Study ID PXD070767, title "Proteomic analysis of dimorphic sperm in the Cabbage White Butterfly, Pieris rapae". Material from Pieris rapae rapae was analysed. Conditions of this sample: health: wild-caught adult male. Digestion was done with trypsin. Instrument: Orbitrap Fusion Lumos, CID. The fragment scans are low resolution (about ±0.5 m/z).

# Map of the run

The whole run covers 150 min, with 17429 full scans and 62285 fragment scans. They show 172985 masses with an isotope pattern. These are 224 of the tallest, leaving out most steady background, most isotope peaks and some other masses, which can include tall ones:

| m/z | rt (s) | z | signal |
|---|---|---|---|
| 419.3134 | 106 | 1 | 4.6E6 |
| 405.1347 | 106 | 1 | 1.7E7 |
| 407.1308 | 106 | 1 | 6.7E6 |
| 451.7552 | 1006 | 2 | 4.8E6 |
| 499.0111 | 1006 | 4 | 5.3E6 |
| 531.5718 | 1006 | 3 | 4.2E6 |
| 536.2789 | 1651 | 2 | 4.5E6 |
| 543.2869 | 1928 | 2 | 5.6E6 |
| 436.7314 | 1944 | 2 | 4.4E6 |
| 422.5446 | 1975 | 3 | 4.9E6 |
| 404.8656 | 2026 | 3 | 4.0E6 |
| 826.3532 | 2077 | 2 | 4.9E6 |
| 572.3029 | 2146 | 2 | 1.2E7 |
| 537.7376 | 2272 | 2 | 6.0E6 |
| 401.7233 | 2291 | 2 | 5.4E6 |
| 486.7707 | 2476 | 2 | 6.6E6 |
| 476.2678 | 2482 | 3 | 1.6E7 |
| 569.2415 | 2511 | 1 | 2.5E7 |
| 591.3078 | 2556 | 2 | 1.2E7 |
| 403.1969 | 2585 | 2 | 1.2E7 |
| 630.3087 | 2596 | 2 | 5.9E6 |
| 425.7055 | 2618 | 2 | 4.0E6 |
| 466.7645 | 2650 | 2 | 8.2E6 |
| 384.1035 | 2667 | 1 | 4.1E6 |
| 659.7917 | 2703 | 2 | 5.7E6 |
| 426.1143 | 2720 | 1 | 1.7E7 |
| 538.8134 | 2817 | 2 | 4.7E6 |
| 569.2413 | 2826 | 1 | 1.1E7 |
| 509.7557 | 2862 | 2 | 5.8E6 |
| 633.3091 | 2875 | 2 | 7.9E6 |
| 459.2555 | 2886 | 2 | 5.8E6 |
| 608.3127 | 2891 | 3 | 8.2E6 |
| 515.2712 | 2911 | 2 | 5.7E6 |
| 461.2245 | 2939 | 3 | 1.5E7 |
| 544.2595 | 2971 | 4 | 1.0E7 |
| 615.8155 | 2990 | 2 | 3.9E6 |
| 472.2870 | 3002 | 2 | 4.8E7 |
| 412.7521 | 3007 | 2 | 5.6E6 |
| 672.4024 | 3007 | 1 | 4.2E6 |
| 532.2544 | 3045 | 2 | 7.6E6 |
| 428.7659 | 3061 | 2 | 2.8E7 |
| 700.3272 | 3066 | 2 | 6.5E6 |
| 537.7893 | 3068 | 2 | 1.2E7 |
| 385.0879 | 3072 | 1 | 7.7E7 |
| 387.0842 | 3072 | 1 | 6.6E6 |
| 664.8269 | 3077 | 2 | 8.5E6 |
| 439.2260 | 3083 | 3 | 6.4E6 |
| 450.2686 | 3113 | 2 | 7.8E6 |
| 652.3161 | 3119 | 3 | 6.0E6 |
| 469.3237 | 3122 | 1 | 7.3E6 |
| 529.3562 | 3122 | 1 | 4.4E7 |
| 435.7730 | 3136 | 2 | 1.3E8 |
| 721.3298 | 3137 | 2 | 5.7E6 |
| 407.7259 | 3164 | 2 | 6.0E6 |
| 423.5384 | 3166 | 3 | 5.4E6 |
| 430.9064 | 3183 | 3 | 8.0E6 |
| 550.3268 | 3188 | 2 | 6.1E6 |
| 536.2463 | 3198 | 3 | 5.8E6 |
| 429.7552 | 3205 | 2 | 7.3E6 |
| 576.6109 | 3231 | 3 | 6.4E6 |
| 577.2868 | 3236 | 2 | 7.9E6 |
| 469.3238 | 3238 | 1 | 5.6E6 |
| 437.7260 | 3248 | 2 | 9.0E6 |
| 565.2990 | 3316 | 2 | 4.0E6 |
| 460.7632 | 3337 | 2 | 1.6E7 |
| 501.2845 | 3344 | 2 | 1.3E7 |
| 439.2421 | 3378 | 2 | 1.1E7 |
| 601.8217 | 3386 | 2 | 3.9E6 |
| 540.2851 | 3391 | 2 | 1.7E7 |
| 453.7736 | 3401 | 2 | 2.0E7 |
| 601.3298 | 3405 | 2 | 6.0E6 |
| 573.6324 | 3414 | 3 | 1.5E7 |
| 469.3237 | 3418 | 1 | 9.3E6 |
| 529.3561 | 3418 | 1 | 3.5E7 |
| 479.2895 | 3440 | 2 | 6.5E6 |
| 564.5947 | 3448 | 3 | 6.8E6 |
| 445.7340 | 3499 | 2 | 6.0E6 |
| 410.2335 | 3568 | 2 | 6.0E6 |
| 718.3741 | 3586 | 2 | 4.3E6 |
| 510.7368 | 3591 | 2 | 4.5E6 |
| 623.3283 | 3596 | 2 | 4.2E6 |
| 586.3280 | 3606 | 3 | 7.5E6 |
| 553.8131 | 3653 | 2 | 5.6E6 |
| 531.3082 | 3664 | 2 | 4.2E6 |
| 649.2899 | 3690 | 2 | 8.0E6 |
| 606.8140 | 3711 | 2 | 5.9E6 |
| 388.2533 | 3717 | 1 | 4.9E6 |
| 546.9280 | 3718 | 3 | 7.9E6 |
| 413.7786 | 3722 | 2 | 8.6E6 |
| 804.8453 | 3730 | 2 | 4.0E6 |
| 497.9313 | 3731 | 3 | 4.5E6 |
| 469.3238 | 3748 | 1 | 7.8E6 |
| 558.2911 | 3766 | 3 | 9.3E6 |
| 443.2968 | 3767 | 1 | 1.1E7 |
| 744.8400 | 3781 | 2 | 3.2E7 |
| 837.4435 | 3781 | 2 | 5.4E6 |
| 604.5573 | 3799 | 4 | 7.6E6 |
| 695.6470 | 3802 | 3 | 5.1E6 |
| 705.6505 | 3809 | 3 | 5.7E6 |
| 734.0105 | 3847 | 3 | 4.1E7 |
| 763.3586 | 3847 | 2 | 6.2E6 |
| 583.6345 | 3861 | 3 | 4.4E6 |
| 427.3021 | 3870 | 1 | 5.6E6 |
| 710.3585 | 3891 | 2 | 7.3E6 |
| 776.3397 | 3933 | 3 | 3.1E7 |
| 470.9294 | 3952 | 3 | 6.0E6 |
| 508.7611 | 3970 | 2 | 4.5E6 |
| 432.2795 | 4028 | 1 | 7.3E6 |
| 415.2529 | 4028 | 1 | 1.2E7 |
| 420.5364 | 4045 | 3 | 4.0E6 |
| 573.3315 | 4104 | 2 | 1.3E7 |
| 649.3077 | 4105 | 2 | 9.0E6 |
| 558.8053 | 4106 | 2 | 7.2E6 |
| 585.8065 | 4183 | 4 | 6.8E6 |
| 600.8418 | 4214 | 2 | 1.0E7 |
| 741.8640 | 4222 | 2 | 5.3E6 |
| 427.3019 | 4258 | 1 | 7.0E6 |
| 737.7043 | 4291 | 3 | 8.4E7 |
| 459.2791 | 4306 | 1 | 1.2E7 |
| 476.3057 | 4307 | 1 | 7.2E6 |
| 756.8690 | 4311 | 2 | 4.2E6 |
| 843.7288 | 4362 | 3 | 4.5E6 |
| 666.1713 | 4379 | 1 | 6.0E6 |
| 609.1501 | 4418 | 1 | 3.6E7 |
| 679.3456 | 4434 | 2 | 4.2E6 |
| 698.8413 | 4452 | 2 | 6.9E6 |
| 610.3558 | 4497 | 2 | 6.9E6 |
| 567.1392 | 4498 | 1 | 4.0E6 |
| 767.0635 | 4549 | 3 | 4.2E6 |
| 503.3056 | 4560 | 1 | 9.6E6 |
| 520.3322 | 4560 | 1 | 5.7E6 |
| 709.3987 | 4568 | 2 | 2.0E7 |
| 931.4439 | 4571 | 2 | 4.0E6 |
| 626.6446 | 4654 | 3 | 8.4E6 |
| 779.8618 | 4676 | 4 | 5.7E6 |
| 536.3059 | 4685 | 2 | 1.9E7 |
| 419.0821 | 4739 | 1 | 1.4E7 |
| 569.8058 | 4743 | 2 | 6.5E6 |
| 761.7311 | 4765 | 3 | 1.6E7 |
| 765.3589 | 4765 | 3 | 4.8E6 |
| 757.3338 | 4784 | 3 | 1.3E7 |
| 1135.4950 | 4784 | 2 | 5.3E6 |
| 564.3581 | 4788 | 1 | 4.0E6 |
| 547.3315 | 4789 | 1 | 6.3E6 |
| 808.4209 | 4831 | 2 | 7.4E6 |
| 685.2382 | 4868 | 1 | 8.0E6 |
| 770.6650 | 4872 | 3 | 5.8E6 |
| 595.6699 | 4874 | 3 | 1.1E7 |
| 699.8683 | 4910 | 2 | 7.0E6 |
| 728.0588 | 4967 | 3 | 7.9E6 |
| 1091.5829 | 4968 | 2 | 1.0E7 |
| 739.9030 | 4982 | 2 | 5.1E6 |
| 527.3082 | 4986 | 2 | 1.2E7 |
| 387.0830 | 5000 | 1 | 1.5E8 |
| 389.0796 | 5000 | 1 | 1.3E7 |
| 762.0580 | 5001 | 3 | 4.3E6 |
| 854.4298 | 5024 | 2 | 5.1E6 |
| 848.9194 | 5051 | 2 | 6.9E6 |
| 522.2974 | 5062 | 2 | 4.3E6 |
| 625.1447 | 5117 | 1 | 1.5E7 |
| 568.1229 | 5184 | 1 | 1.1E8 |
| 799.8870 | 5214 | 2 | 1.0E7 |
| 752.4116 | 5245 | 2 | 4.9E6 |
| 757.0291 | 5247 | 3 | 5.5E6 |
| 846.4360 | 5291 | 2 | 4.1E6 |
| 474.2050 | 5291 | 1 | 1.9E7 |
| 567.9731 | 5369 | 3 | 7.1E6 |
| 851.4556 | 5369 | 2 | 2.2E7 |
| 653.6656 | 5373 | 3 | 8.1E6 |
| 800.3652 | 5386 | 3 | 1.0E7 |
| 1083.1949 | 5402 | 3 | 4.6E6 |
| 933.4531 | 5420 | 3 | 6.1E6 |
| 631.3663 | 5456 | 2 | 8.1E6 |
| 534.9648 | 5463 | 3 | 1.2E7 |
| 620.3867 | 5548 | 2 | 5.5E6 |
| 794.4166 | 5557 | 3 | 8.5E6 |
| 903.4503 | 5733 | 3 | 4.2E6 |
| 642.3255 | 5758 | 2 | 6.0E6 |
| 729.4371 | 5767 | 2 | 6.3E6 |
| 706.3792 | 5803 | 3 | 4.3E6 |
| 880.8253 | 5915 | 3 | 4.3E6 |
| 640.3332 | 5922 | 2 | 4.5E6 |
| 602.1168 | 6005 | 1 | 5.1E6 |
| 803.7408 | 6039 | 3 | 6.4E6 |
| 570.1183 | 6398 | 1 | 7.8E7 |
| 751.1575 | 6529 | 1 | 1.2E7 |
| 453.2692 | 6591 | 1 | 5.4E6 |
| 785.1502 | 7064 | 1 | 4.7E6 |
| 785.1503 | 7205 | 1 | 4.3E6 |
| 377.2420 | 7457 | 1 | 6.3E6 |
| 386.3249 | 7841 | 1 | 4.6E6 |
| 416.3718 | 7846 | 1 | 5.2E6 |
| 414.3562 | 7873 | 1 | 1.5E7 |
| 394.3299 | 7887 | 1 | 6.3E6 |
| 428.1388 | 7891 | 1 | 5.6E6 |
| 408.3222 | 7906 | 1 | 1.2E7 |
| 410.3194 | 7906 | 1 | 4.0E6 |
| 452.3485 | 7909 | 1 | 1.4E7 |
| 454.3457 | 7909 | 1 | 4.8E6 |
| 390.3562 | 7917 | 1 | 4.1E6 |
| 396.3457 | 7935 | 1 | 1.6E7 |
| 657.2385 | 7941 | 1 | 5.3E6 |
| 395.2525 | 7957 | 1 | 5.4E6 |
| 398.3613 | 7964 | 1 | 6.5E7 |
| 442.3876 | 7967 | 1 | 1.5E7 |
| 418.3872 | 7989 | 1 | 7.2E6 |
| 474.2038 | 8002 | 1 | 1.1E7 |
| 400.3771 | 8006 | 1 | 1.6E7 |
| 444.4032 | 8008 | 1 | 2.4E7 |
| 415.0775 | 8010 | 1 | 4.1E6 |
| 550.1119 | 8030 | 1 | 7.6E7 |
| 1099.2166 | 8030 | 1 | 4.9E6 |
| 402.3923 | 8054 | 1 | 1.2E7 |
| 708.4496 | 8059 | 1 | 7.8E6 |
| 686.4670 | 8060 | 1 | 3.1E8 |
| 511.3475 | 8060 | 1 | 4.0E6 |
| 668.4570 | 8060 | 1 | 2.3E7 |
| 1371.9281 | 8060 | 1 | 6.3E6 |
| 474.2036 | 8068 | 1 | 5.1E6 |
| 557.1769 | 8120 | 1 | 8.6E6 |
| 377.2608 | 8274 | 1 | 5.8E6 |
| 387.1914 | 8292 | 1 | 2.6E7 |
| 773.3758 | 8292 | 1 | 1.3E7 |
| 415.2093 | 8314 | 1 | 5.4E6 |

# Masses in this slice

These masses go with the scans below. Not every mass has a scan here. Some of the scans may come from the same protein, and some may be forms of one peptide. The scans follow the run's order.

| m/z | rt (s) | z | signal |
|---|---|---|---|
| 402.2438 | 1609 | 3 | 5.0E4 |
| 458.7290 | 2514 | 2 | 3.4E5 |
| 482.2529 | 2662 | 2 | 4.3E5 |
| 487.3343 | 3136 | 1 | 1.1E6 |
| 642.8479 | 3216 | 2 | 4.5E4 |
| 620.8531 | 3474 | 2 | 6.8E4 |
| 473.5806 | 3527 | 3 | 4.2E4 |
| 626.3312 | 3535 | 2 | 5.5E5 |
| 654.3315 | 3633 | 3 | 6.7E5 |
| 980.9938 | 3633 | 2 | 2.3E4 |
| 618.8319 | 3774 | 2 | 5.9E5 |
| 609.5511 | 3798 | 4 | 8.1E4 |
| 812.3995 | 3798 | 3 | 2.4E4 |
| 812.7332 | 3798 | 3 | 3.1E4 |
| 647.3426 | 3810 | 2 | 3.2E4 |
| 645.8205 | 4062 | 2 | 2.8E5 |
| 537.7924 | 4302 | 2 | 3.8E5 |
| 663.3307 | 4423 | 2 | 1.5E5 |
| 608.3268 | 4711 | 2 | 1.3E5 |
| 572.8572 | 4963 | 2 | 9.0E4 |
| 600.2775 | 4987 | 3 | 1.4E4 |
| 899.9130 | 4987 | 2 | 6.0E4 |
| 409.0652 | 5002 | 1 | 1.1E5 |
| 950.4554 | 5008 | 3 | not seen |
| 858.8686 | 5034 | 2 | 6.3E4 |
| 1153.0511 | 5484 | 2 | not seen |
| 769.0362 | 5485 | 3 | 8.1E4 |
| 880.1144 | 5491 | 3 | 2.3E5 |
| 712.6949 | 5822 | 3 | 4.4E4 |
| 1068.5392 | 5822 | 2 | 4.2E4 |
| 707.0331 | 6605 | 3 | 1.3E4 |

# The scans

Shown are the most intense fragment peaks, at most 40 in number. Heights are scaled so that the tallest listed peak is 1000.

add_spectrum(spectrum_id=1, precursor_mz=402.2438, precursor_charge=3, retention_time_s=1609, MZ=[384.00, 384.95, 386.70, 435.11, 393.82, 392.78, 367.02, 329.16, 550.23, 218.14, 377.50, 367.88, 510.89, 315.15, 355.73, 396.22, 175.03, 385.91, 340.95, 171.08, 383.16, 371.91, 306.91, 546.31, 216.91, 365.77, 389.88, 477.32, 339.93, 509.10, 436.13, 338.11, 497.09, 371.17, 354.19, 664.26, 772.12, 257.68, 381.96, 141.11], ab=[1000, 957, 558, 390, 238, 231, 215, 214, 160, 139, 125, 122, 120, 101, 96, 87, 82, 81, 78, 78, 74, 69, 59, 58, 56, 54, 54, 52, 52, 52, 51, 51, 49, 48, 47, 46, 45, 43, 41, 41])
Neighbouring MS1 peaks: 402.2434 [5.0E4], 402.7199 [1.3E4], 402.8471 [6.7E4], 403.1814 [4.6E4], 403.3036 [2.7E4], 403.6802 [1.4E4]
Possible sequences: not identified

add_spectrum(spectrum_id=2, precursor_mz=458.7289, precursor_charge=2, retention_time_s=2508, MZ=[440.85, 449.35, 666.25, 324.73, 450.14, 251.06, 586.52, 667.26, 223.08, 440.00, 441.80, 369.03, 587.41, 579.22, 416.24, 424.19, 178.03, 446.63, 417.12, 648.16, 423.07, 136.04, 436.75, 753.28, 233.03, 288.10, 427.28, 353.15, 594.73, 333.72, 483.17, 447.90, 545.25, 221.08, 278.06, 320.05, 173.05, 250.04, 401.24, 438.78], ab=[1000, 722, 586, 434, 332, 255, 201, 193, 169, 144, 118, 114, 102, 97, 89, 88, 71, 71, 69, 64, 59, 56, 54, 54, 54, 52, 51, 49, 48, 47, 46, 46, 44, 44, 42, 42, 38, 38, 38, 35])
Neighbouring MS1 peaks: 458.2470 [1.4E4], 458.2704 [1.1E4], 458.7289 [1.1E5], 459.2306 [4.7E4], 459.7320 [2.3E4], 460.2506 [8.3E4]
Possible sequences:
* YSSYQLR (secure)
Protein: Tektin (PIBRA_LOCUS2285, A0A9P0T5T9, Pieris brassicae)
Peak labels: 223.08 (a2); 233.03 (b2-H2O); 251.06 (b2); 288.10 (y2); 320.05 (b3-H2O); 324.73 (y5-H2O++); 333.72 (y5++); 416.24 (y3); 449.35 (p-H2O++); 483.17 (b4-H2O); 579.22 (y4); 648.16 (y5-H2O); 666.25 (y5); 667.26 (y5 isotope); 753.28 (y6)

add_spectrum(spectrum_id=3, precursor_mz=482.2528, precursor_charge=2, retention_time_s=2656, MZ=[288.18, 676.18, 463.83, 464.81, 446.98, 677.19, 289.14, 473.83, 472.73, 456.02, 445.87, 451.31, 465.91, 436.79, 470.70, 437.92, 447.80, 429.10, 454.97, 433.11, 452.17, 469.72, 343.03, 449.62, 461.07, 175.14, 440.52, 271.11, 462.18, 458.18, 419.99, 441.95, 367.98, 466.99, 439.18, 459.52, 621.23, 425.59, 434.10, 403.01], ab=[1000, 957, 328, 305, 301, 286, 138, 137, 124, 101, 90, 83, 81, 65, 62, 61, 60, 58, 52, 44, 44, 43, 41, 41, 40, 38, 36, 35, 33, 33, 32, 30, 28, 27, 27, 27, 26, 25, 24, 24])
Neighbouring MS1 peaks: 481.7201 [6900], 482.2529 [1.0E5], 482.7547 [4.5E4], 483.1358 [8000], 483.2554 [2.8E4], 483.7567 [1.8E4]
Possible sequences:
* RADAFDLR (probable)
Protein: Tektin (PIBRA_LOCUS2285, A0A9P0T5T9, Pieris brassicae)
Peak labels: 175.14 (y1); 271.11 (y2-NH3); 288.18 (y2); 343.03 (b3); 403.01 (y3); 621.23 (y5); 676.18 (b6); 677.19 (b6 isotope)

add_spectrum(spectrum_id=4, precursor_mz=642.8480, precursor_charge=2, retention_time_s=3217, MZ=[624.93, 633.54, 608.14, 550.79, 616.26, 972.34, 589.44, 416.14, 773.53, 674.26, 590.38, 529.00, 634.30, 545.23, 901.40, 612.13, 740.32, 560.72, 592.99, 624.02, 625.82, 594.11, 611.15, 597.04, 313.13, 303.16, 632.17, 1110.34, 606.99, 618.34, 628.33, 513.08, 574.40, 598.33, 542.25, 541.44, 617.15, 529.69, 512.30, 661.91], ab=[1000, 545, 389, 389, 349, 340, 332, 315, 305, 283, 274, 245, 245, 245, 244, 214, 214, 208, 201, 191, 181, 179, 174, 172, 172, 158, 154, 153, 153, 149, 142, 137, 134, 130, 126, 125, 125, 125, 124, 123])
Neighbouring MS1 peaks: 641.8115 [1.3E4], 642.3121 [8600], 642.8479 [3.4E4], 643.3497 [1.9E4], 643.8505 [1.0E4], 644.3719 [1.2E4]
Possible sequences:
* ALQAQVEELQR (secure)
Protein: Uncharacterized protein (PIBRA_LOCUS5607, A0A9P0TGH1, Pieris brassicae)
Peak labels: 303.16 (y2); 313.13 (b3); 416.14 (y3); 512.30 (b5); 545.23 (y4); 550.79 (y9++); 611.15 (b6); 633.54 (p-H2O++); 674.26 (y5); 740.32 (b7); 773.53 (y6); 901.40 (y7); 972.34 (y8)

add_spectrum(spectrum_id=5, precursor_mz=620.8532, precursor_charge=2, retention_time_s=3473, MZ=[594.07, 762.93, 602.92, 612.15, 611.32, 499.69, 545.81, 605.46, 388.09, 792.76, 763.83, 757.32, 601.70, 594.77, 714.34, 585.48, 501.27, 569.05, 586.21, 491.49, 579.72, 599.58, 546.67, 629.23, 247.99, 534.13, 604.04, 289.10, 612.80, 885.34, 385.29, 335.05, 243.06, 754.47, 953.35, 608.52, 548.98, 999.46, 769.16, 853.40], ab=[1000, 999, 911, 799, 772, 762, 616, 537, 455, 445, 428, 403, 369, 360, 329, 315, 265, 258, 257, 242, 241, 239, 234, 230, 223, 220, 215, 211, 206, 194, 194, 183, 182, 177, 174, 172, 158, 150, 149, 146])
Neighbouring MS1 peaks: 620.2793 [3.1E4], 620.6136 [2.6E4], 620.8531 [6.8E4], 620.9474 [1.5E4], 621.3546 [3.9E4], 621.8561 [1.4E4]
Possible sequences:
* LELQQQLVNR (secure)
Protein: Meiosis-specific nuclear structural protein 1 (PIBRA_LOCUS12168, A0A9P0TVS2, Pieris brassicae)
Peak labels: 243.06 (b2); 289.10 (y2); 388.09 (y3); 499.69 (y8++); 501.27 (y4); 629.23 (y5); 757.32 (y6); 853.40 (b7); 885.34 (y7)

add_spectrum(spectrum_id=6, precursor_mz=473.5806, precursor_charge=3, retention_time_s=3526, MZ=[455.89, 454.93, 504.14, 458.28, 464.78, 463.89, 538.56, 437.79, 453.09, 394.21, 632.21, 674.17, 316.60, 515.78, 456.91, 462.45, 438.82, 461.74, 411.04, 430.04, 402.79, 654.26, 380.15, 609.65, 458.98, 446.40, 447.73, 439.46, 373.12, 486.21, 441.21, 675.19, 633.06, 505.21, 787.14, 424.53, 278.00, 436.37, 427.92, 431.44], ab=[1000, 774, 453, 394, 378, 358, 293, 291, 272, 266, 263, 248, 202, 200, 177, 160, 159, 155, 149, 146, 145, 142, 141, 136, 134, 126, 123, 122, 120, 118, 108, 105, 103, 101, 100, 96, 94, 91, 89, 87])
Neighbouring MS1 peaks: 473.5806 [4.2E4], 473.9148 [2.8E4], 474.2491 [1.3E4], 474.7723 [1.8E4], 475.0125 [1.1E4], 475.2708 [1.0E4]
Possible sequences:
* KMAVDELQDTLR (secure)
Protein: Tektin (PIBRA_LOCUS2285, A0A9P0T5T9, Pieris brassicae)
Peak labels: 373.12 (y6++); 394.21 (b7++); 430.04 (b4); 437.79 (y7++); 458.28 (b8++); 486.21 (y4-H2O or y8-H2O++); 504.14 (y4); 505.21 (y4 isotope); 515.78 (b9++); 632.21 (y5); 633.06 (y5 isotope); 674.17 (b6); 675.19 (b6 isotope); 787.14 (b7)

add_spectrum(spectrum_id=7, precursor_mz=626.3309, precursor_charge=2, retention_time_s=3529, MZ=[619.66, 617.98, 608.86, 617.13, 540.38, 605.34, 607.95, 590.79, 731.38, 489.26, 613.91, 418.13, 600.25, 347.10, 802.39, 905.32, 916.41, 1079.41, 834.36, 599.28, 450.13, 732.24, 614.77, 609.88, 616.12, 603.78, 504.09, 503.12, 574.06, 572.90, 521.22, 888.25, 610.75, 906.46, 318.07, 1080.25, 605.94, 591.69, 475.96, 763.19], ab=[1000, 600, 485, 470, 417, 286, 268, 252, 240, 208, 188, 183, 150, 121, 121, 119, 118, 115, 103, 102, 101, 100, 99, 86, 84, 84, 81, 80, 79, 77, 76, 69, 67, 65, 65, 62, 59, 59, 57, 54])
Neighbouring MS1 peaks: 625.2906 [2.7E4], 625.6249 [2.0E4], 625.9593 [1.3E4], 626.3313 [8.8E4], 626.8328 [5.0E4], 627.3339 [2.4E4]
Possible sequences:
* ATYNALEAASIK (secure)
Protein: Tektin (PIBRA_LOCUS2285, A0A9P0T5T9, Pieris brassicae)
Peak labels: 318.07 (b3-H2O); 347.10 (y3); 418.13 (y4); 450.13 (b4); 489.26 (y5); 503.12 (b5-H2O); 504.09 (b5-NH3); 521.22 (b5); 540.38 (y10++); 590.79 (y11++); 600.25 (y6-H2O); 617.13 (p-H2O++); 731.38 (y7); 732.24 (y7 isotope); 763.19 (b7); 802.39 (y8); 834.36 (b8); 888.25 (b9-NH3); 905.32 (b9); 906.46 (b9 isotope); 916.41 (y9); 1079.41 (y10); 1080.25 (y10 isotope)

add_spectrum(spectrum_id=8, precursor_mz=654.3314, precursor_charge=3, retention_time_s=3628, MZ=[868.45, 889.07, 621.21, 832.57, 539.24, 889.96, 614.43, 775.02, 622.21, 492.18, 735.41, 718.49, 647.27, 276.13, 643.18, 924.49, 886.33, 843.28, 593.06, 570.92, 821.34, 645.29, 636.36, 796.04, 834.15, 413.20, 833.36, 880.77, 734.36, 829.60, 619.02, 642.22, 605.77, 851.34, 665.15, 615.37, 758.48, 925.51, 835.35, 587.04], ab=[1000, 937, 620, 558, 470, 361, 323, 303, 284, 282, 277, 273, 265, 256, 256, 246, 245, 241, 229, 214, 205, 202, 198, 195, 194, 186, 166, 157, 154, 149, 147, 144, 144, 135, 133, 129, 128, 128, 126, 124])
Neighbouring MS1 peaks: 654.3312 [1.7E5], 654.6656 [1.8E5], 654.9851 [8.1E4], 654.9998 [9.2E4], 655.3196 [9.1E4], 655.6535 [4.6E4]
Possible sequences:
* IAIDLNDKEQSLETDTR (secure)
Protein: Tektin (PIBRA_LOCUS2285, A0A9P0T5T9, Pieris brassicae)
Peak labels: 276.13 (y2); 413.20 (b4); 492.18 (y4); 570.92 (b10++); 593.06 (y15+++); 614.43 (b11++); 621.21 (y5); 622.21 (y5 isotope); 718.49 (y12++); 734.36 (y6); 735.41 (b13++); 775.02 (y13++); 821.34 (y7); 832.57 (y14++); 843.28 (b15++); 889.07 (y15++); 924.49 (y16++)

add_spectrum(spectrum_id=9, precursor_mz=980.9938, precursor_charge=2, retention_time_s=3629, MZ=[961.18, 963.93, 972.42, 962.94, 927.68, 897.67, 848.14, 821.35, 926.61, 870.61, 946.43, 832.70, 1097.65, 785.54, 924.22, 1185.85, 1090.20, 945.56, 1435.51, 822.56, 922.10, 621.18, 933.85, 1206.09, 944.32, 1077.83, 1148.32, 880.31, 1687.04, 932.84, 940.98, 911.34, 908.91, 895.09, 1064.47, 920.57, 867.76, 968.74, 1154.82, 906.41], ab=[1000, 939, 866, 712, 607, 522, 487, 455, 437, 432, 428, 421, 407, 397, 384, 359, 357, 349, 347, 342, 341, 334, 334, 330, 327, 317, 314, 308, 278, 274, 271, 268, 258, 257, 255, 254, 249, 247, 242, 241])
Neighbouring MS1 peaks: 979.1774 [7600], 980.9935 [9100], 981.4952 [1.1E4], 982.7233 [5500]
The same neutral mass as scan 8, at another charge and at about the same time. Recurring here: scan 8's y5, y7 and y14++.
Possible sequences:
* IAIDLNDKEQSLETDTR (probable)
Protein: Tektin (PIBRA_LOCUS2285, A0A9P0T5T9, Pieris brassicae)
Peak labels: 621.18 (y5); 821.35 (y7); 832.70 (y14++); 1435.51 (y12)

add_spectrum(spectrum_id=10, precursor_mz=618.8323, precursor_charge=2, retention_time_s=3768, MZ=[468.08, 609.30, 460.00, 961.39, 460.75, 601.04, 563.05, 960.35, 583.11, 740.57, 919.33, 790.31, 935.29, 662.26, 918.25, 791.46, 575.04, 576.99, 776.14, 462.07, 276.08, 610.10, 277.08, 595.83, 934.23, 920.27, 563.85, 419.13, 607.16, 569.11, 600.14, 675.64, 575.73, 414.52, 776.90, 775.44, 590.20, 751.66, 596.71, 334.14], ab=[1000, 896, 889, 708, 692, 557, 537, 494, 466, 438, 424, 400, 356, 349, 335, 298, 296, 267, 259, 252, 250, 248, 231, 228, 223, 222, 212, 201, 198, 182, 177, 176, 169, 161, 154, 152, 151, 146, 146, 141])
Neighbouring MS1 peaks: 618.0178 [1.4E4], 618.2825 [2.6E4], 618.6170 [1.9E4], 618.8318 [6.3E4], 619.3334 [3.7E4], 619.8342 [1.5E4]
Possible sequences:
* LYGLQVTADTR (secure)
Protein: Tektin (PIBRA_LOCUS2285, A0A9P0T5T9, Pieris brassicae)
Peak labels: 276.08 (y2); 277.08 (b2); 334.14 (b3); 419.13 (a4); 462.07 (y4); 563.05 (y5); 662.26 (y6); 775.44 (b7); 790.31 (y7); 960.35 (y9); 961.39 (b9)

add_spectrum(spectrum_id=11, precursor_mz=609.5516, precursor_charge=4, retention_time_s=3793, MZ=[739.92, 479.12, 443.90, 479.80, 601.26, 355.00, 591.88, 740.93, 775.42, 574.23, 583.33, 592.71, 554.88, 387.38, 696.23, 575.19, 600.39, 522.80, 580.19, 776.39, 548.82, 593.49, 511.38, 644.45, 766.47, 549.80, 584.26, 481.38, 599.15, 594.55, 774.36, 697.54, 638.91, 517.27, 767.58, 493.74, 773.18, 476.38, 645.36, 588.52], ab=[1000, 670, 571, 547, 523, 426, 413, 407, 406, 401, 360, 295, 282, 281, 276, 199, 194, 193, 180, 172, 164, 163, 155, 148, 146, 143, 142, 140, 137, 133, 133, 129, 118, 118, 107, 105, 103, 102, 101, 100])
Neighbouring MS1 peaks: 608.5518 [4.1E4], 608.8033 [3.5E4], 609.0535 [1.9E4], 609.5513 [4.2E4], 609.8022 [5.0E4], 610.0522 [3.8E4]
Possible sequences:
* GYRPGIELASDEADIGMKEEVR (probable)
Protein: Tektin (PIBRA_LOCUS2285, A0A9P0T5T9, Pieris brassicae)
Peak labels: 443.90 (b8++); 481.38 (y8++); 522.80 (b10++); 580.19 (b11++); 638.91 (y11++); 644.45 (b6); 696.23 (y12++); 739.92 (y13++); 774.36 (y6-NH3); 775.42 (y14++)

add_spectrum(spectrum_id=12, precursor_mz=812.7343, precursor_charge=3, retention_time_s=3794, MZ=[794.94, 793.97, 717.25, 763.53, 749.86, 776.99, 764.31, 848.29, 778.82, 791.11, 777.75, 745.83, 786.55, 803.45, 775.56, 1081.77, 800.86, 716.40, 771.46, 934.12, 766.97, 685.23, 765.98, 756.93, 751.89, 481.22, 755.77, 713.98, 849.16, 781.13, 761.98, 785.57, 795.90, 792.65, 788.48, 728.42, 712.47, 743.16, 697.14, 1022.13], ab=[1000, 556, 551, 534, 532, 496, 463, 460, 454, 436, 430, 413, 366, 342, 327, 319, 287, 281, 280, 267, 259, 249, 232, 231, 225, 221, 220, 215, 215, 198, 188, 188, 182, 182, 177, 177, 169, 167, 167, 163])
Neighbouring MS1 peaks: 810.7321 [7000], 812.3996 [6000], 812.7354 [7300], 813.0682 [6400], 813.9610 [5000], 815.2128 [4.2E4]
Possible sequences:
* GYRPGIELASDEADIGMKEEVR at M+1 (outside chance)
Protein: Tektin (PIBRA_LOCUS2285, A0A9P0T5T9, Pieris brassicae), if the peptide is right
Peak labels: 481.22 (y8++); 775.56 (y14++); 785.57 (b15-H2O++); 791.11 (y6); 848.29 (y7); 849.16 (y7 isotope); 1081.77 (b20++)

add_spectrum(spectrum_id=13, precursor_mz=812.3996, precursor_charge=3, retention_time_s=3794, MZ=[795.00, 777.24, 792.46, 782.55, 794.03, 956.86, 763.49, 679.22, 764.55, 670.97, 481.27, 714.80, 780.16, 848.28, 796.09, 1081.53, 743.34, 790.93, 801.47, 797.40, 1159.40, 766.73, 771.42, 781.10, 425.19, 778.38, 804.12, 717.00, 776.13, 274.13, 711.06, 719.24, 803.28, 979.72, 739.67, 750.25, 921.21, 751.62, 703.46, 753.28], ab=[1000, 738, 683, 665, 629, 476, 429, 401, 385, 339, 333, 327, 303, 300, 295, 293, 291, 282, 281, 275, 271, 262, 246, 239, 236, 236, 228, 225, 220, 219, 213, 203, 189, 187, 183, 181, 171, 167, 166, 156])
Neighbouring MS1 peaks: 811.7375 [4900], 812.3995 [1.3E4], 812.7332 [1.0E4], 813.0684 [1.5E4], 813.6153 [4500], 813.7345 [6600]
Possible sequences:
* GYRPGIELASDEADIGMKEEVR (probable)
Protein: Tektin (PIBRA_LOCUS2285, A0A9P0T5T9, Pieris brassicae)
Peak labels: 274.13 (y2); 481.27 (y8++); 739.67 (y13++); 794.03 (b15++); 848.28 (y7); 1081.53 (b20++); 1159.40 (b11)

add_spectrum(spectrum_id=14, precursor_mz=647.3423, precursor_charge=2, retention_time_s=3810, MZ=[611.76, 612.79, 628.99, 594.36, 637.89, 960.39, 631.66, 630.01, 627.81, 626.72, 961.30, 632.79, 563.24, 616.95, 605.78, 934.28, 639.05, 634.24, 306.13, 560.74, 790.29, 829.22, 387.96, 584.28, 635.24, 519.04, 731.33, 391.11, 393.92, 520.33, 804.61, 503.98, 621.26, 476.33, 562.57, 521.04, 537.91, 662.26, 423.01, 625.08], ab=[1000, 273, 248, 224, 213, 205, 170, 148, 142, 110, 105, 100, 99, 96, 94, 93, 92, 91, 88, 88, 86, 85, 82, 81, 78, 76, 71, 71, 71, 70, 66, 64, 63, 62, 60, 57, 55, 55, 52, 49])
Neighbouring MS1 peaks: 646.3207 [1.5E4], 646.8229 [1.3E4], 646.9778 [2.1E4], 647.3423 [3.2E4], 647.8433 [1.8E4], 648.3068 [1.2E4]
Relative to scan 10, the neutral mass is about 57.02 Da heavier. Shared peaks include scan 10's y5, y6, y7 and y9.
Possible sequences:
* [Carbamidomethyl]-LYGLQVTADTR (probable)
Protein: Tektin (PIBRA_LOCUS2285, A0A9P0T5T9, Pieris brassicae)
Peak labels: 306.13 (a2); 476.33 (a4); 563.24 (y5); 662.26 (y6); 731.33 (b6); 790.29 (y7); 960.39 (y9); 961.30 (y9 isotope)

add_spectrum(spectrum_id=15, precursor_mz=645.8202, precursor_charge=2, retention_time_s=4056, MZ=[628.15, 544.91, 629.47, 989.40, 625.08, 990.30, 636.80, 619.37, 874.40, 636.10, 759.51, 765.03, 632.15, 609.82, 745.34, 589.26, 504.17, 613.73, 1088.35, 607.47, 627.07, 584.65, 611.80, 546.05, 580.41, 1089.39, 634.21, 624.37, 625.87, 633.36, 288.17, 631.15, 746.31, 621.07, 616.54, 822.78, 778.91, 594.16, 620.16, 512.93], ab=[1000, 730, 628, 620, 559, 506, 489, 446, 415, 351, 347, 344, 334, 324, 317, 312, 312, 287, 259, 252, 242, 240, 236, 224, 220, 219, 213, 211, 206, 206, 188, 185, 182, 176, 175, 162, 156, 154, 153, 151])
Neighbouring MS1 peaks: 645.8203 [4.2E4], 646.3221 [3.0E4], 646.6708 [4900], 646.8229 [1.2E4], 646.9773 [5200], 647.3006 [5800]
Possible sequences:
* MAVDELQDTLR (secure)
Protein: Tektin (PIBRA_LOCUS2285, A0A9P0T5T9, Pieris brassicae)
Peak labels: 288.17 (y2); 504.17 (y4); 544.91 (y9++); 580.41 (y10++); 632.15 (y5); 636.80 (p-H2O++); 745.34 (y6); 746.31 (y6 isotope); 874.40 (y7); 989.40 (y8); 1088.35 (y9 or a10)

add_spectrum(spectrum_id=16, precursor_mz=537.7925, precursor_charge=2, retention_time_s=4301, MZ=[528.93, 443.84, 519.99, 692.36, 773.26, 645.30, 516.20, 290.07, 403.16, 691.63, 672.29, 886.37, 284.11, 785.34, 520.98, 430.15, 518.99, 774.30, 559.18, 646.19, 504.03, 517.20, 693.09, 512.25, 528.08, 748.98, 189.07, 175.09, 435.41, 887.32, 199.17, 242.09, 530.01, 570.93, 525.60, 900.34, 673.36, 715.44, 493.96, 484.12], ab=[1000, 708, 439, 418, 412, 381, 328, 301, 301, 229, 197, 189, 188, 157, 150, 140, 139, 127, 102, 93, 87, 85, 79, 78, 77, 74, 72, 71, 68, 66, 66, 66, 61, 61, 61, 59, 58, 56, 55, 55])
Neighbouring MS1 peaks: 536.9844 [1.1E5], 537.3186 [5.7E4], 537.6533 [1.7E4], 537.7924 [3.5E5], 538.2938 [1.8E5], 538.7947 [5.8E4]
Possible sequences:
* STLQELLDR (secure)
Protein: Tektin (PIBRA_LOCUS2285, A0A9P0T5T9, Pieris brassicae)
Peak labels: 175.09 (y1); 189.07 (b2); 284.11 (b3-H2O); 290.07 (y2); 403.16 (y3); 430.15 (b4); 443.84 (y7++); 516.20 (y4); 517.20 (y4 isotope); 528.93 (p-H2O++); 559.18 (b5); 645.30 (y5); 646.19 (y5 isotope); 672.29 (b6); 673.36 (b6 isotope); 773.26 (y6); 774.30 (y6 isotope); 785.34 (b7); 886.37 (y7); 887.32 (y7 isotope); 900.34 (b8)

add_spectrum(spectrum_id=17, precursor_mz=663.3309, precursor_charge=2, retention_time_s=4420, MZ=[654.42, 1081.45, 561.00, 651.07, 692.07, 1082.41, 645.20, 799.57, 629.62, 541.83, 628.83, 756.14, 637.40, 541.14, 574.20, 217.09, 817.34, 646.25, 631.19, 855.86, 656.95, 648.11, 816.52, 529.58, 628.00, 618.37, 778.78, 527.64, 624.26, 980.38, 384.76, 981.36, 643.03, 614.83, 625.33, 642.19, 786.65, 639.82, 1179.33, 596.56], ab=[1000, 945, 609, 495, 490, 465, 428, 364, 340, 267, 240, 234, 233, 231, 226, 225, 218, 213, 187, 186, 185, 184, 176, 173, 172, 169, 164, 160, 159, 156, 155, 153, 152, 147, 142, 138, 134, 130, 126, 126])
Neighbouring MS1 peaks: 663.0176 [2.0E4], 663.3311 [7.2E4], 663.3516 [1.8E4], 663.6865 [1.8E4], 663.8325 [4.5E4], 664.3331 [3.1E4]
Possible sequences:
* MITYDQWLQK (secure)
Protein: Tektin (PIBRA_LOCUS2285, A0A9P0T5T9, Pieris brassicae)
Peak labels: 217.09 (a2); 541.14 (y8++); 574.20 (y4); 624.26 (b5); 654.42 (p-H2O++); 817.34 (y6); 980.38 (y7); 1081.45 (y8); 1082.41 (y8 isotope); 1179.33 (b9)

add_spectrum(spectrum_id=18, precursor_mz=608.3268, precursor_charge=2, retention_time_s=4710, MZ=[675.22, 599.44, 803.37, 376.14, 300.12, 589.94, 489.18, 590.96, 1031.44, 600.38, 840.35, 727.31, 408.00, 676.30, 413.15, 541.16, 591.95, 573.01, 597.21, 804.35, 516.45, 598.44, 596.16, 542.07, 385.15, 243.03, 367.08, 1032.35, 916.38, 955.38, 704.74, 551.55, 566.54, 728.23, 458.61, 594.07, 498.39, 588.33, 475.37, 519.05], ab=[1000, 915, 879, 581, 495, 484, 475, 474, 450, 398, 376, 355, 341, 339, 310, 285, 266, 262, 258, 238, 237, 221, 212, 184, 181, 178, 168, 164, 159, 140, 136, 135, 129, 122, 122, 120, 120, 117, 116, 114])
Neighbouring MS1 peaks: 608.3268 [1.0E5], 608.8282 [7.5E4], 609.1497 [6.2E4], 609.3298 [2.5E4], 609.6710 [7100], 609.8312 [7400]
Possible sequences:
* ALDIQWLNSR (secure)
Protein: Meiosis-specific nuclear structural protein 1 (PIBRA_LOCUS12168, A0A9P0TVS2, Pieris brassicae)
Peak labels: 300.12 (b3); 376.14 (y3); 385.15 (a4); 413.15 (b4); 458.61 (y7++); 489.18 (y4); 516.45 (y8++); 541.16 (b5); 573.01 (y9++); 599.44 (p-H2O++); 675.22 (y5); 676.30 (y5 isotope); 727.31 (b6); 728.23 (b6 isotope); 803.37 (y6); 804.35 (y6 isotope); 840.35 (b7); 916.38 (y7); 1031.44 (y8); 1032.35 (y8 isotope)

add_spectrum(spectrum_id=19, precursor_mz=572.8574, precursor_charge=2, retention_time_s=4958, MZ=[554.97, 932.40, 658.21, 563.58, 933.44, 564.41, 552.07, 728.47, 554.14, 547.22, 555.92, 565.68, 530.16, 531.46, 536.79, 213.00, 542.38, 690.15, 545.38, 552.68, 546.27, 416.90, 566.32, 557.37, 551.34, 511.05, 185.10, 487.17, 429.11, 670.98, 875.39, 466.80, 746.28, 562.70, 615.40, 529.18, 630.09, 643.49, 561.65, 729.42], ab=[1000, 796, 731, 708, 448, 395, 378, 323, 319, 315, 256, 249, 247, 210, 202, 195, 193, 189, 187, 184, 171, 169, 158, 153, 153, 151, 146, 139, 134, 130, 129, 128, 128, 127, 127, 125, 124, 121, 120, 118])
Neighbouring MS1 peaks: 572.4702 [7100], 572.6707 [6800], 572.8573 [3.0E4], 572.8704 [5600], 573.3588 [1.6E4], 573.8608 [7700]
Possible sequences:
* VLGFLQAGVLK (secure)
Protein: Meiosis-specific nuclear structural protein 1 (PIBRA_LOCUS12168, A0A9P0TVS2, Pieris brassicae)
Peak labels: 185.10 (a2); 213.00 (b2); 466.80 (y9++); 487.17 (y5); 530.16 (b5); 563.58 (p-H2O++); 658.21 (b6); 728.47 (y7); 729.42 (y7 isotope); 875.39 (y8); 932.40 (y9); 933.44 (y9 isotope)

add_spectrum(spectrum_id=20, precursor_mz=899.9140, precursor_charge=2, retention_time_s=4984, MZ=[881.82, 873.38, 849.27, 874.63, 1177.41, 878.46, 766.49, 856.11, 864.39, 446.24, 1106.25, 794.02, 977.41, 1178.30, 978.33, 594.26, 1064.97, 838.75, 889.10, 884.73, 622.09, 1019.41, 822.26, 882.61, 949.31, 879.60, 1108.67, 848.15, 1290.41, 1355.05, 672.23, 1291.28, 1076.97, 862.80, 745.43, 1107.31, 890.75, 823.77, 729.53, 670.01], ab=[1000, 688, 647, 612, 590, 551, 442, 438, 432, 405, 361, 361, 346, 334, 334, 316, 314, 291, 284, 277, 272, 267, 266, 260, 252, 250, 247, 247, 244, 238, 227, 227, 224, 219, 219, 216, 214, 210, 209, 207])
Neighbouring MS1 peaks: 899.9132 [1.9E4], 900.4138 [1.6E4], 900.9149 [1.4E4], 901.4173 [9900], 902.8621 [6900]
Possible sequences:
* YSEELAEEC[Carbamidomethyl]LEWIK (probable)
Protein: Transgelin (PIBRA_LOCUS916, A0A9P0SQD0, Pieris brassicae)
Peak labels: 446.24 (y3); 622.09 (b5); 822.26 (b7); 848.15 (y6); 890.75 (p-H2O++); 977.41 (y7); 1106.25 (y8); 1107.31 (y8 isotope); 1177.41 (y9); 1178.30 (y9 isotope); 1290.41 (y10); 1291.28 (y10 isotope)

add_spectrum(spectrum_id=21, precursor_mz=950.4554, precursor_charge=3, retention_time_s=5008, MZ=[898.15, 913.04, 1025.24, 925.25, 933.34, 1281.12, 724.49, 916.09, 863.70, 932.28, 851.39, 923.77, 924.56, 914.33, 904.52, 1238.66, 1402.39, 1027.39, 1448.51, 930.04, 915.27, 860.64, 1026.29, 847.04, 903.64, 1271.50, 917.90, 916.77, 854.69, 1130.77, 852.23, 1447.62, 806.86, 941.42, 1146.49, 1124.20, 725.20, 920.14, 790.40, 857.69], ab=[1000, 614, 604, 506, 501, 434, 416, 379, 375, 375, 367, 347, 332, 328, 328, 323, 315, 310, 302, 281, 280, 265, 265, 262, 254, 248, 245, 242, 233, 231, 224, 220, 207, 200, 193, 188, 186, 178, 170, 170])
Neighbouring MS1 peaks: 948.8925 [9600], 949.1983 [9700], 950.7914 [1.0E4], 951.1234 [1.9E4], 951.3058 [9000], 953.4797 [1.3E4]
Possible sequences:
* ASTERELEQLNMPLLVC[Carbamidomethyl]SEC[Carbamidomethyl]LSNR (probable)
Protein: Tektin (PIBRA_LOCUS2285, A0A9P0T5T9, Pieris brassicae)
Peak labels: 724.49 (y12++); 806.86 (b14++); 847.04 (y14++ or y7-H2O); 863.70 (b15++); 903.64 (y15++ or b16-H2O++); 913.04 (b16++); 916.09 (b8); 1025.24 (y8); 1124.20 (y9); 1271.50 (b11); 1281.12 (b22++); 1402.39 (b12); 1447.62 (y12)

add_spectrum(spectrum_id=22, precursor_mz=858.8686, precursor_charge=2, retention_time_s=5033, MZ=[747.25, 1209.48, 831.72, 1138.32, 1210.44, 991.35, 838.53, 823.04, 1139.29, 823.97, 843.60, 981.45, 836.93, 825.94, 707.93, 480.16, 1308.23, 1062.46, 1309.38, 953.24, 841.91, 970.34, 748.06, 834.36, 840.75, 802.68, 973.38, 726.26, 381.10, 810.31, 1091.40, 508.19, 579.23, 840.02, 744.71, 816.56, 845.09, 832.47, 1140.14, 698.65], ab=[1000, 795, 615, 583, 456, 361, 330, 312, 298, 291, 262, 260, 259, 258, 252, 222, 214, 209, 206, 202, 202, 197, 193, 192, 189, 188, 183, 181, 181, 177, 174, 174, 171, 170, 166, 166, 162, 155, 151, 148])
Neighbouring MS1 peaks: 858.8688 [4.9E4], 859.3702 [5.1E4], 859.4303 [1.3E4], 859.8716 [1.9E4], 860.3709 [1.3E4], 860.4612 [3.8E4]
Possible sequences:
* GFGFVAFEDPDC[Carbamidomethyl]AER (probable)
Protein: Polyadenylate-binding protein (PIBRA_LOCUS7680, A0A9P0TKW6, Pieris brassicae)
Peak labels: 381.10 (a4); 480.16 (a5); 508.19 (b5); 579.23 (b6); 726.26 (b7); 747.25 (y6); 748.06 (y6 isotope); 970.34 (b9); 973.38 (y8-H2O); 991.35 (y8); 1138.32 (y9); 1139.29 (y9 isotope); 1209.48 (y10); 1210.44 (y10 isotope)

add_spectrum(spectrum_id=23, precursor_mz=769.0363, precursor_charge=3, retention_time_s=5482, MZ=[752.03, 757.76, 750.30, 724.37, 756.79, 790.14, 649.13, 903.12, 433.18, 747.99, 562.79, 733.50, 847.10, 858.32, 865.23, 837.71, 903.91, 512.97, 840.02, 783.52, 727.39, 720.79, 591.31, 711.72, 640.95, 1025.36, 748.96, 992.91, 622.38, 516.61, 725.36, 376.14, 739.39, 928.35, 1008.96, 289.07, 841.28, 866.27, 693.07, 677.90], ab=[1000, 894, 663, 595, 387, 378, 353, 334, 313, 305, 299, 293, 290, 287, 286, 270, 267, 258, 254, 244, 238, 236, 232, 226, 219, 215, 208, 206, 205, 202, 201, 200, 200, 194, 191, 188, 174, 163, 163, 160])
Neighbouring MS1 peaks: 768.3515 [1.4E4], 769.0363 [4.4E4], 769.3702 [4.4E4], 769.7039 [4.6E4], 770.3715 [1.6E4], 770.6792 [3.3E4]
Relative to scan 21, the neutral mass is about 544.26 Da lighter. The peaks in common include scan 21's y8 and y12++. Shifted by that mass, divided by the ion's charge: that scan's b11 to 727.39 (b6 here), b12 to 858.32 (b7 here), b15++ to 591.31 (b10++ here), b16++ to 640.95 (b11++ here), b22++ to 1008.96 (b17++ here).
Possible sequences:
* ELEQLNMPLLVC[Carbamidomethyl]SEC[Carbamidomethyl]LSNR (secure)
Protein: Tektin (PIBRA_LOCUS2285, A0A9P0T5T9, Pieris brassicae)
Peak labels: 289.07 (y2); 376.14 (y3); 433.18 (y7++); 562.79 (y9++); 591.31 (b10++); 640.95 (b11++); 649.13 (y5); 720.79 (b12++); 724.37 (y12++); 727.39 (b6); 790.14 (y13++); 841.28 (b7-NH3); 847.10 (y14++); 858.32 (b7); 865.23 (y7); 866.27 (y7 isotope); 903.12 (y15++); 1008.96 (b17++); 1025.36 (y8)

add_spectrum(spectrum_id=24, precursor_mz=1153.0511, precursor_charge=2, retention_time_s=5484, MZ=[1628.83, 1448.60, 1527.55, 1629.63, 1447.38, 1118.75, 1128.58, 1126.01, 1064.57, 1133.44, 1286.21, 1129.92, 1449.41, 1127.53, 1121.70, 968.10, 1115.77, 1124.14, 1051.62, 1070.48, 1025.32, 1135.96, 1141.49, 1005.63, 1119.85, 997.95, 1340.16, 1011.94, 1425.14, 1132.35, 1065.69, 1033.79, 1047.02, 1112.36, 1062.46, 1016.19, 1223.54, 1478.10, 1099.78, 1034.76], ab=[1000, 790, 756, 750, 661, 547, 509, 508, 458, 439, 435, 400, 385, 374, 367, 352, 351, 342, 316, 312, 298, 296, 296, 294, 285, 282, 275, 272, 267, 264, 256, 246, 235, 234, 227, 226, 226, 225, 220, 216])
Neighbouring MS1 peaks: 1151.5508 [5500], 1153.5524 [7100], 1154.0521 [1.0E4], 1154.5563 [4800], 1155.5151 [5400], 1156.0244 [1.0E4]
Against scan 21, this peptide measures about 544.26 Da lighter. Shared peaks include that scan's y8, y9 and y12.
Possible sequences:
* ELEQLNMPLLVC[Carbamidomethyl]SEC[Carbamidomethyl]LSNR (uncertain)
Protein: Tektin (PIBRA_LOCUS2285, A0A9P0T5T9, Pieris brassicae), if the peptide is right
Peak labels: 1025.32 (y8); 1124.14 (y9); 1447.38 (y12); 1527.55 (b13)

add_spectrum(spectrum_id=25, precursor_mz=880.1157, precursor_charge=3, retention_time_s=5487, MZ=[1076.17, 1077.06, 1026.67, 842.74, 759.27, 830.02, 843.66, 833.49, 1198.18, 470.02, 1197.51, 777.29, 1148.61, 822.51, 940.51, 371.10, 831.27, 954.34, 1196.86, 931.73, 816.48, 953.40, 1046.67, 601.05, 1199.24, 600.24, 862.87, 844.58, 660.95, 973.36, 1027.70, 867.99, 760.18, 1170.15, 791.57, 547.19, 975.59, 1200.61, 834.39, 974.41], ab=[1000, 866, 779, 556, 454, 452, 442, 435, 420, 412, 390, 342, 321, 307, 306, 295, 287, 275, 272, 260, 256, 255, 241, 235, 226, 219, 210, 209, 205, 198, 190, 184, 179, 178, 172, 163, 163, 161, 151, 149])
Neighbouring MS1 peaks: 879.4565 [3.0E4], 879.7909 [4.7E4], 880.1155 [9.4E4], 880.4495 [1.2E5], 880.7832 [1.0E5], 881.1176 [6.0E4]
Possible sequences:
* [Acetyl]-MQSVVTYEKPLPHLTLPDWDAR (probable)
Protein: Tektin (PIBRA_LOCUS2285, A0A9P0T5T9, Pieris brassicae)
Peak labels: 371.10 (b3-H2O); 547.19 (y4); 660.95 (y11++); 759.27 (y6); 760.18 (y6 isotope); 777.29 (b13++); 822.51 (y21+++ or b21+++); 830.02 (y14++); 833.49 (b14++); 931.73 (b16-H2O++); 940.51 (b16++); 973.36 (y8); 974.41 (y8 isotope); 1026.67 (y17++); 1046.67 (b18++); 1076.17 (y18++); 1197.51 (b20++)

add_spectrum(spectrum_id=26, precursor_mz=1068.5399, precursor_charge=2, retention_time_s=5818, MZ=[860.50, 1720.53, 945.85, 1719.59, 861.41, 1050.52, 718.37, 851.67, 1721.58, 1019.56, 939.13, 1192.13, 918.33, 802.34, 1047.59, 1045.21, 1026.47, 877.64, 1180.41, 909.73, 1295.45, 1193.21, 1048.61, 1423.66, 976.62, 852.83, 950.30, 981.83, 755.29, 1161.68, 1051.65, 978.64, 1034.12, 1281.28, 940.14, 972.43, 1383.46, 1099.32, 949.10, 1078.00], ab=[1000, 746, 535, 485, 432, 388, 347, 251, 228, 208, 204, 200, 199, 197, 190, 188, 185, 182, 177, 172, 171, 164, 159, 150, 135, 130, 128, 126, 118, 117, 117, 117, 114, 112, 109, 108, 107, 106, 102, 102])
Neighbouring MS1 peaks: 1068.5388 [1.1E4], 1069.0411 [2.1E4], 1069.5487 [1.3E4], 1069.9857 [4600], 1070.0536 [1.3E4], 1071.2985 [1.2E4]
Possible sequences:
* IFGVPAQETFQTVDLWER (probable)
Protein: Transgelin (PIBRA_LOCUS916, A0A9P0SQD0, Pieris brassicae)
Peak labels: 718.37 (y5); 860.50 (y14++); 918.33 (y7); 1423.66 (y11); 1719.59 (y14)

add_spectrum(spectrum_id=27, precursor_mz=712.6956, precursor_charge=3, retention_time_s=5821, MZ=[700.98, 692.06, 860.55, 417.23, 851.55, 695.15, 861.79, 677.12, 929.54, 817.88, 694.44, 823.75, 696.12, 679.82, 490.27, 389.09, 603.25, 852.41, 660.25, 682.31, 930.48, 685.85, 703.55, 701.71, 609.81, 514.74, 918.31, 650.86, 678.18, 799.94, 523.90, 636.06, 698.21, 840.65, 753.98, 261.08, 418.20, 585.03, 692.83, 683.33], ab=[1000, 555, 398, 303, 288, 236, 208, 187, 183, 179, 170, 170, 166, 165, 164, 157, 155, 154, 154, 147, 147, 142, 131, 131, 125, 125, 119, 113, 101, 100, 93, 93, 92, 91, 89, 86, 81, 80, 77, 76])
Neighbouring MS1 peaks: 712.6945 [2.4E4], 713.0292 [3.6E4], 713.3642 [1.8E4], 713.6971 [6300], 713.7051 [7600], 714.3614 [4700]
Possible sequences:
* IFGVPAQETFQTVDLWER (secure)
Protein: Transgelin (PIBRA_LOCUS916, A0A9P0SQD0, Pieris brassicae)
Peak labels: 261.08 (b2); 417.23 (b4); 418.20 (b4 isotope); 490.27 (y3); 523.90 (y8++); 603.25 (y4); 609.81 (b11++); 660.25 (b12++); 700.98 (b13-H2O++); 860.55 (y14++); 918.31 (y7)

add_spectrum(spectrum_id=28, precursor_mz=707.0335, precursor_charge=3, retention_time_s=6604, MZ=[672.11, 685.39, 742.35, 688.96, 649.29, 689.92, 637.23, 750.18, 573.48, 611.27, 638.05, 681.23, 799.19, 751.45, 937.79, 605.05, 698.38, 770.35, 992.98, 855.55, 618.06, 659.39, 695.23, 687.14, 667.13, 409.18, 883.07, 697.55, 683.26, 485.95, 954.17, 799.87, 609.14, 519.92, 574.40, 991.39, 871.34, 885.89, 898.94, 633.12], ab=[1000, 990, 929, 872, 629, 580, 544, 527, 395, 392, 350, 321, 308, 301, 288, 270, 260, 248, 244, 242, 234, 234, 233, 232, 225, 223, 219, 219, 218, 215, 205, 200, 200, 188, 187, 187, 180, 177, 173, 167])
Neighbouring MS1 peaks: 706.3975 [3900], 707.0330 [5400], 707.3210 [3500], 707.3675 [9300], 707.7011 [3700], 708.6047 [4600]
Possible sequences:
* LQSEAEEEVLQILDLYAR (probable)
Protein: Bifunctional glutamate/proline--tRNA ligase (PMACD_LOCUS3312, A0A821P8U1, Pieris macdunnoughi)
Peak labels: 409.18 (y3); 637.23 (y5); 667.13 (y11++); 685.39 (b12++); 742.35 (b13++); 750.18 (y6); 770.35 (b7-NH3); 799.19 (b14++); 937.79 (b16++); 991.39 (y8)

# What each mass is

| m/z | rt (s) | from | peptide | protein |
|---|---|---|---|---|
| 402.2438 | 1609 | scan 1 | unlabelled | - |
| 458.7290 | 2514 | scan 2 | YSSYQLR | Tektin (A0A9P0T5T9) |
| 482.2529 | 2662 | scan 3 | RADAFDLR | Tektin (A0A9P0T5T9) |
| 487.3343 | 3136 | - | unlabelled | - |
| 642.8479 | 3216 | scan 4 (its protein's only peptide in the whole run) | ALQAQVEELQR | Uncharacterized protein (A0A9P0TGH1) (rests on one peptide) |
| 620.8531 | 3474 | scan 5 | LELQQQLVNR | Meiosis-specific nuclear structural protein 1 (A0A9P0TVS2) |
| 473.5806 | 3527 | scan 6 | KMAVDELQDTLR | Tektin (A0A9P0T5T9) |
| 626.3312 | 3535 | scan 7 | ATYNALEAASIK | Tektin (A0A9P0T5T9) |
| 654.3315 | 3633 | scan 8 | IAIDLNDKEQSLETDTR | Tektin (A0A9P0T5T9) |
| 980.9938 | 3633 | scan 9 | IAIDLNDKEQSLETDTR | Tektin (A0A9P0T5T9) |
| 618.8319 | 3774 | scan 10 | LYGLQVTADTR | Tektin (A0A9P0T5T9) |
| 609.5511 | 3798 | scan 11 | GYRPGIELASDEADIGMKEEVR | Tektin (A0A9P0T5T9) |
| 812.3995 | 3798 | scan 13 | GYRPGIELASDEADIGMKEEVR | Tektin (A0A9P0T5T9) |
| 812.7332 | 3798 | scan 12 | GYRPGIELASDEADIGMKEEVR at M+1 (only a guess) | Tektin (A0A9P0T5T9), if the peptide is right |
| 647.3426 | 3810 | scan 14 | [Carbamidomethyl]-LYGLQVTADTR | Tektin (A0A9P0T5T9) |
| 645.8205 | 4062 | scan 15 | MAVDELQDTLR | Tektin (A0A9P0T5T9) |
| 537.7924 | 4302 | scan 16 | STLQELLDR | Tektin (A0A9P0T5T9) |
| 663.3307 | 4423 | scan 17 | MITYDQWLQK | Tektin (A0A9P0T5T9) |
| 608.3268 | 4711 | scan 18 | ALDIQWLNSR | Meiosis-specific nuclear structural protein 1 (A0A9P0TVS2) |
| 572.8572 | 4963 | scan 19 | VLGFLQAGVLK | Meiosis-specific nuclear structural protein 1 (A0A9P0TVS2) |
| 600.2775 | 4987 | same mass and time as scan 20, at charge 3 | YSEELAEEC[Carbamidomethyl]LEWIK | Transgelin (A0A9P0SQD0) |
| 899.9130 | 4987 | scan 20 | YSEELAEEC[Carbamidomethyl]LEWIK | Transgelin (A0A9P0SQD0) |
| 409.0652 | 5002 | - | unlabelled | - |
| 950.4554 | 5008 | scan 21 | ASTERELEQLNMPLLVC[Carbamidomethyl]SEC[Carbamidomethyl]LSNR | Tektin (A0A9P0T5T9) |
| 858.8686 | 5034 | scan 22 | GFGFVAFEDPDC[Carbamidomethyl]AER | Polyadenylate-binding protein (A0A9P0TKW6) |
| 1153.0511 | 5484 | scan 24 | ELEQLNMPLLVC[Carbamidomethyl]SEC[Carbamidomethyl]LSNR (uncertain) | Tektin (A0A9P0T5T9), if the peptide is right |
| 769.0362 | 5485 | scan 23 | ELEQLNMPLLVC[Carbamidomethyl]SEC[Carbamidomethyl]LSNR | Tektin (A0A9P0T5T9) |
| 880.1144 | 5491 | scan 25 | [Acetyl]-MQSVVTYEKPLPHLTLPDWDAR | Tektin (A0A9P0T5T9) |
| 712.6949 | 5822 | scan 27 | IFGVPAQETFQTVDLWER | Transgelin (A0A9P0SQD0) |
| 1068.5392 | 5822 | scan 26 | IFGVPAQETFQTVDLWER | Transgelin (A0A9P0SQD0) |
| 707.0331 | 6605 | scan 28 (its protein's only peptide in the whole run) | LQSEAEEEVLQILDLYAR | Bifunctional glutamate/proline--tRNA ligase (A0A821P8U1) (rests on one peptide) |

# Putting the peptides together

- Scans 2, 3, 6, 7, 8, 9, 10, 11, 13, 14, 15, 16, 17, 21, 23 and 25: 13 peptides of Tektin (PIBRA_LOCUS2285, A0A9P0T5T9, Pieris brassicae). These scans cover residues 1-48, 78-86, 99-122, 214-223, 229-240, 324-345 and 363-391 of its 425 residues. Scans 12 and 24 may belong here too.
- Scans 5, 18 and 19: 3 peptides of Meiosis-specific nuclear structural protein 1 (PIBRA_LOCUS12168, A0A9P0TVS2, Pieris brassicae). These scans cover residues 26-35, 174-183 and 444-454 of its 492 residues.
- Scans 20, 26 and 27: 2 peptides of Transgelin (PIBRA_LOCUS916, A0A9P0SQD0, Pieris brassicae). These scans cover residues 23-36 and 99-116 of its 188 residues.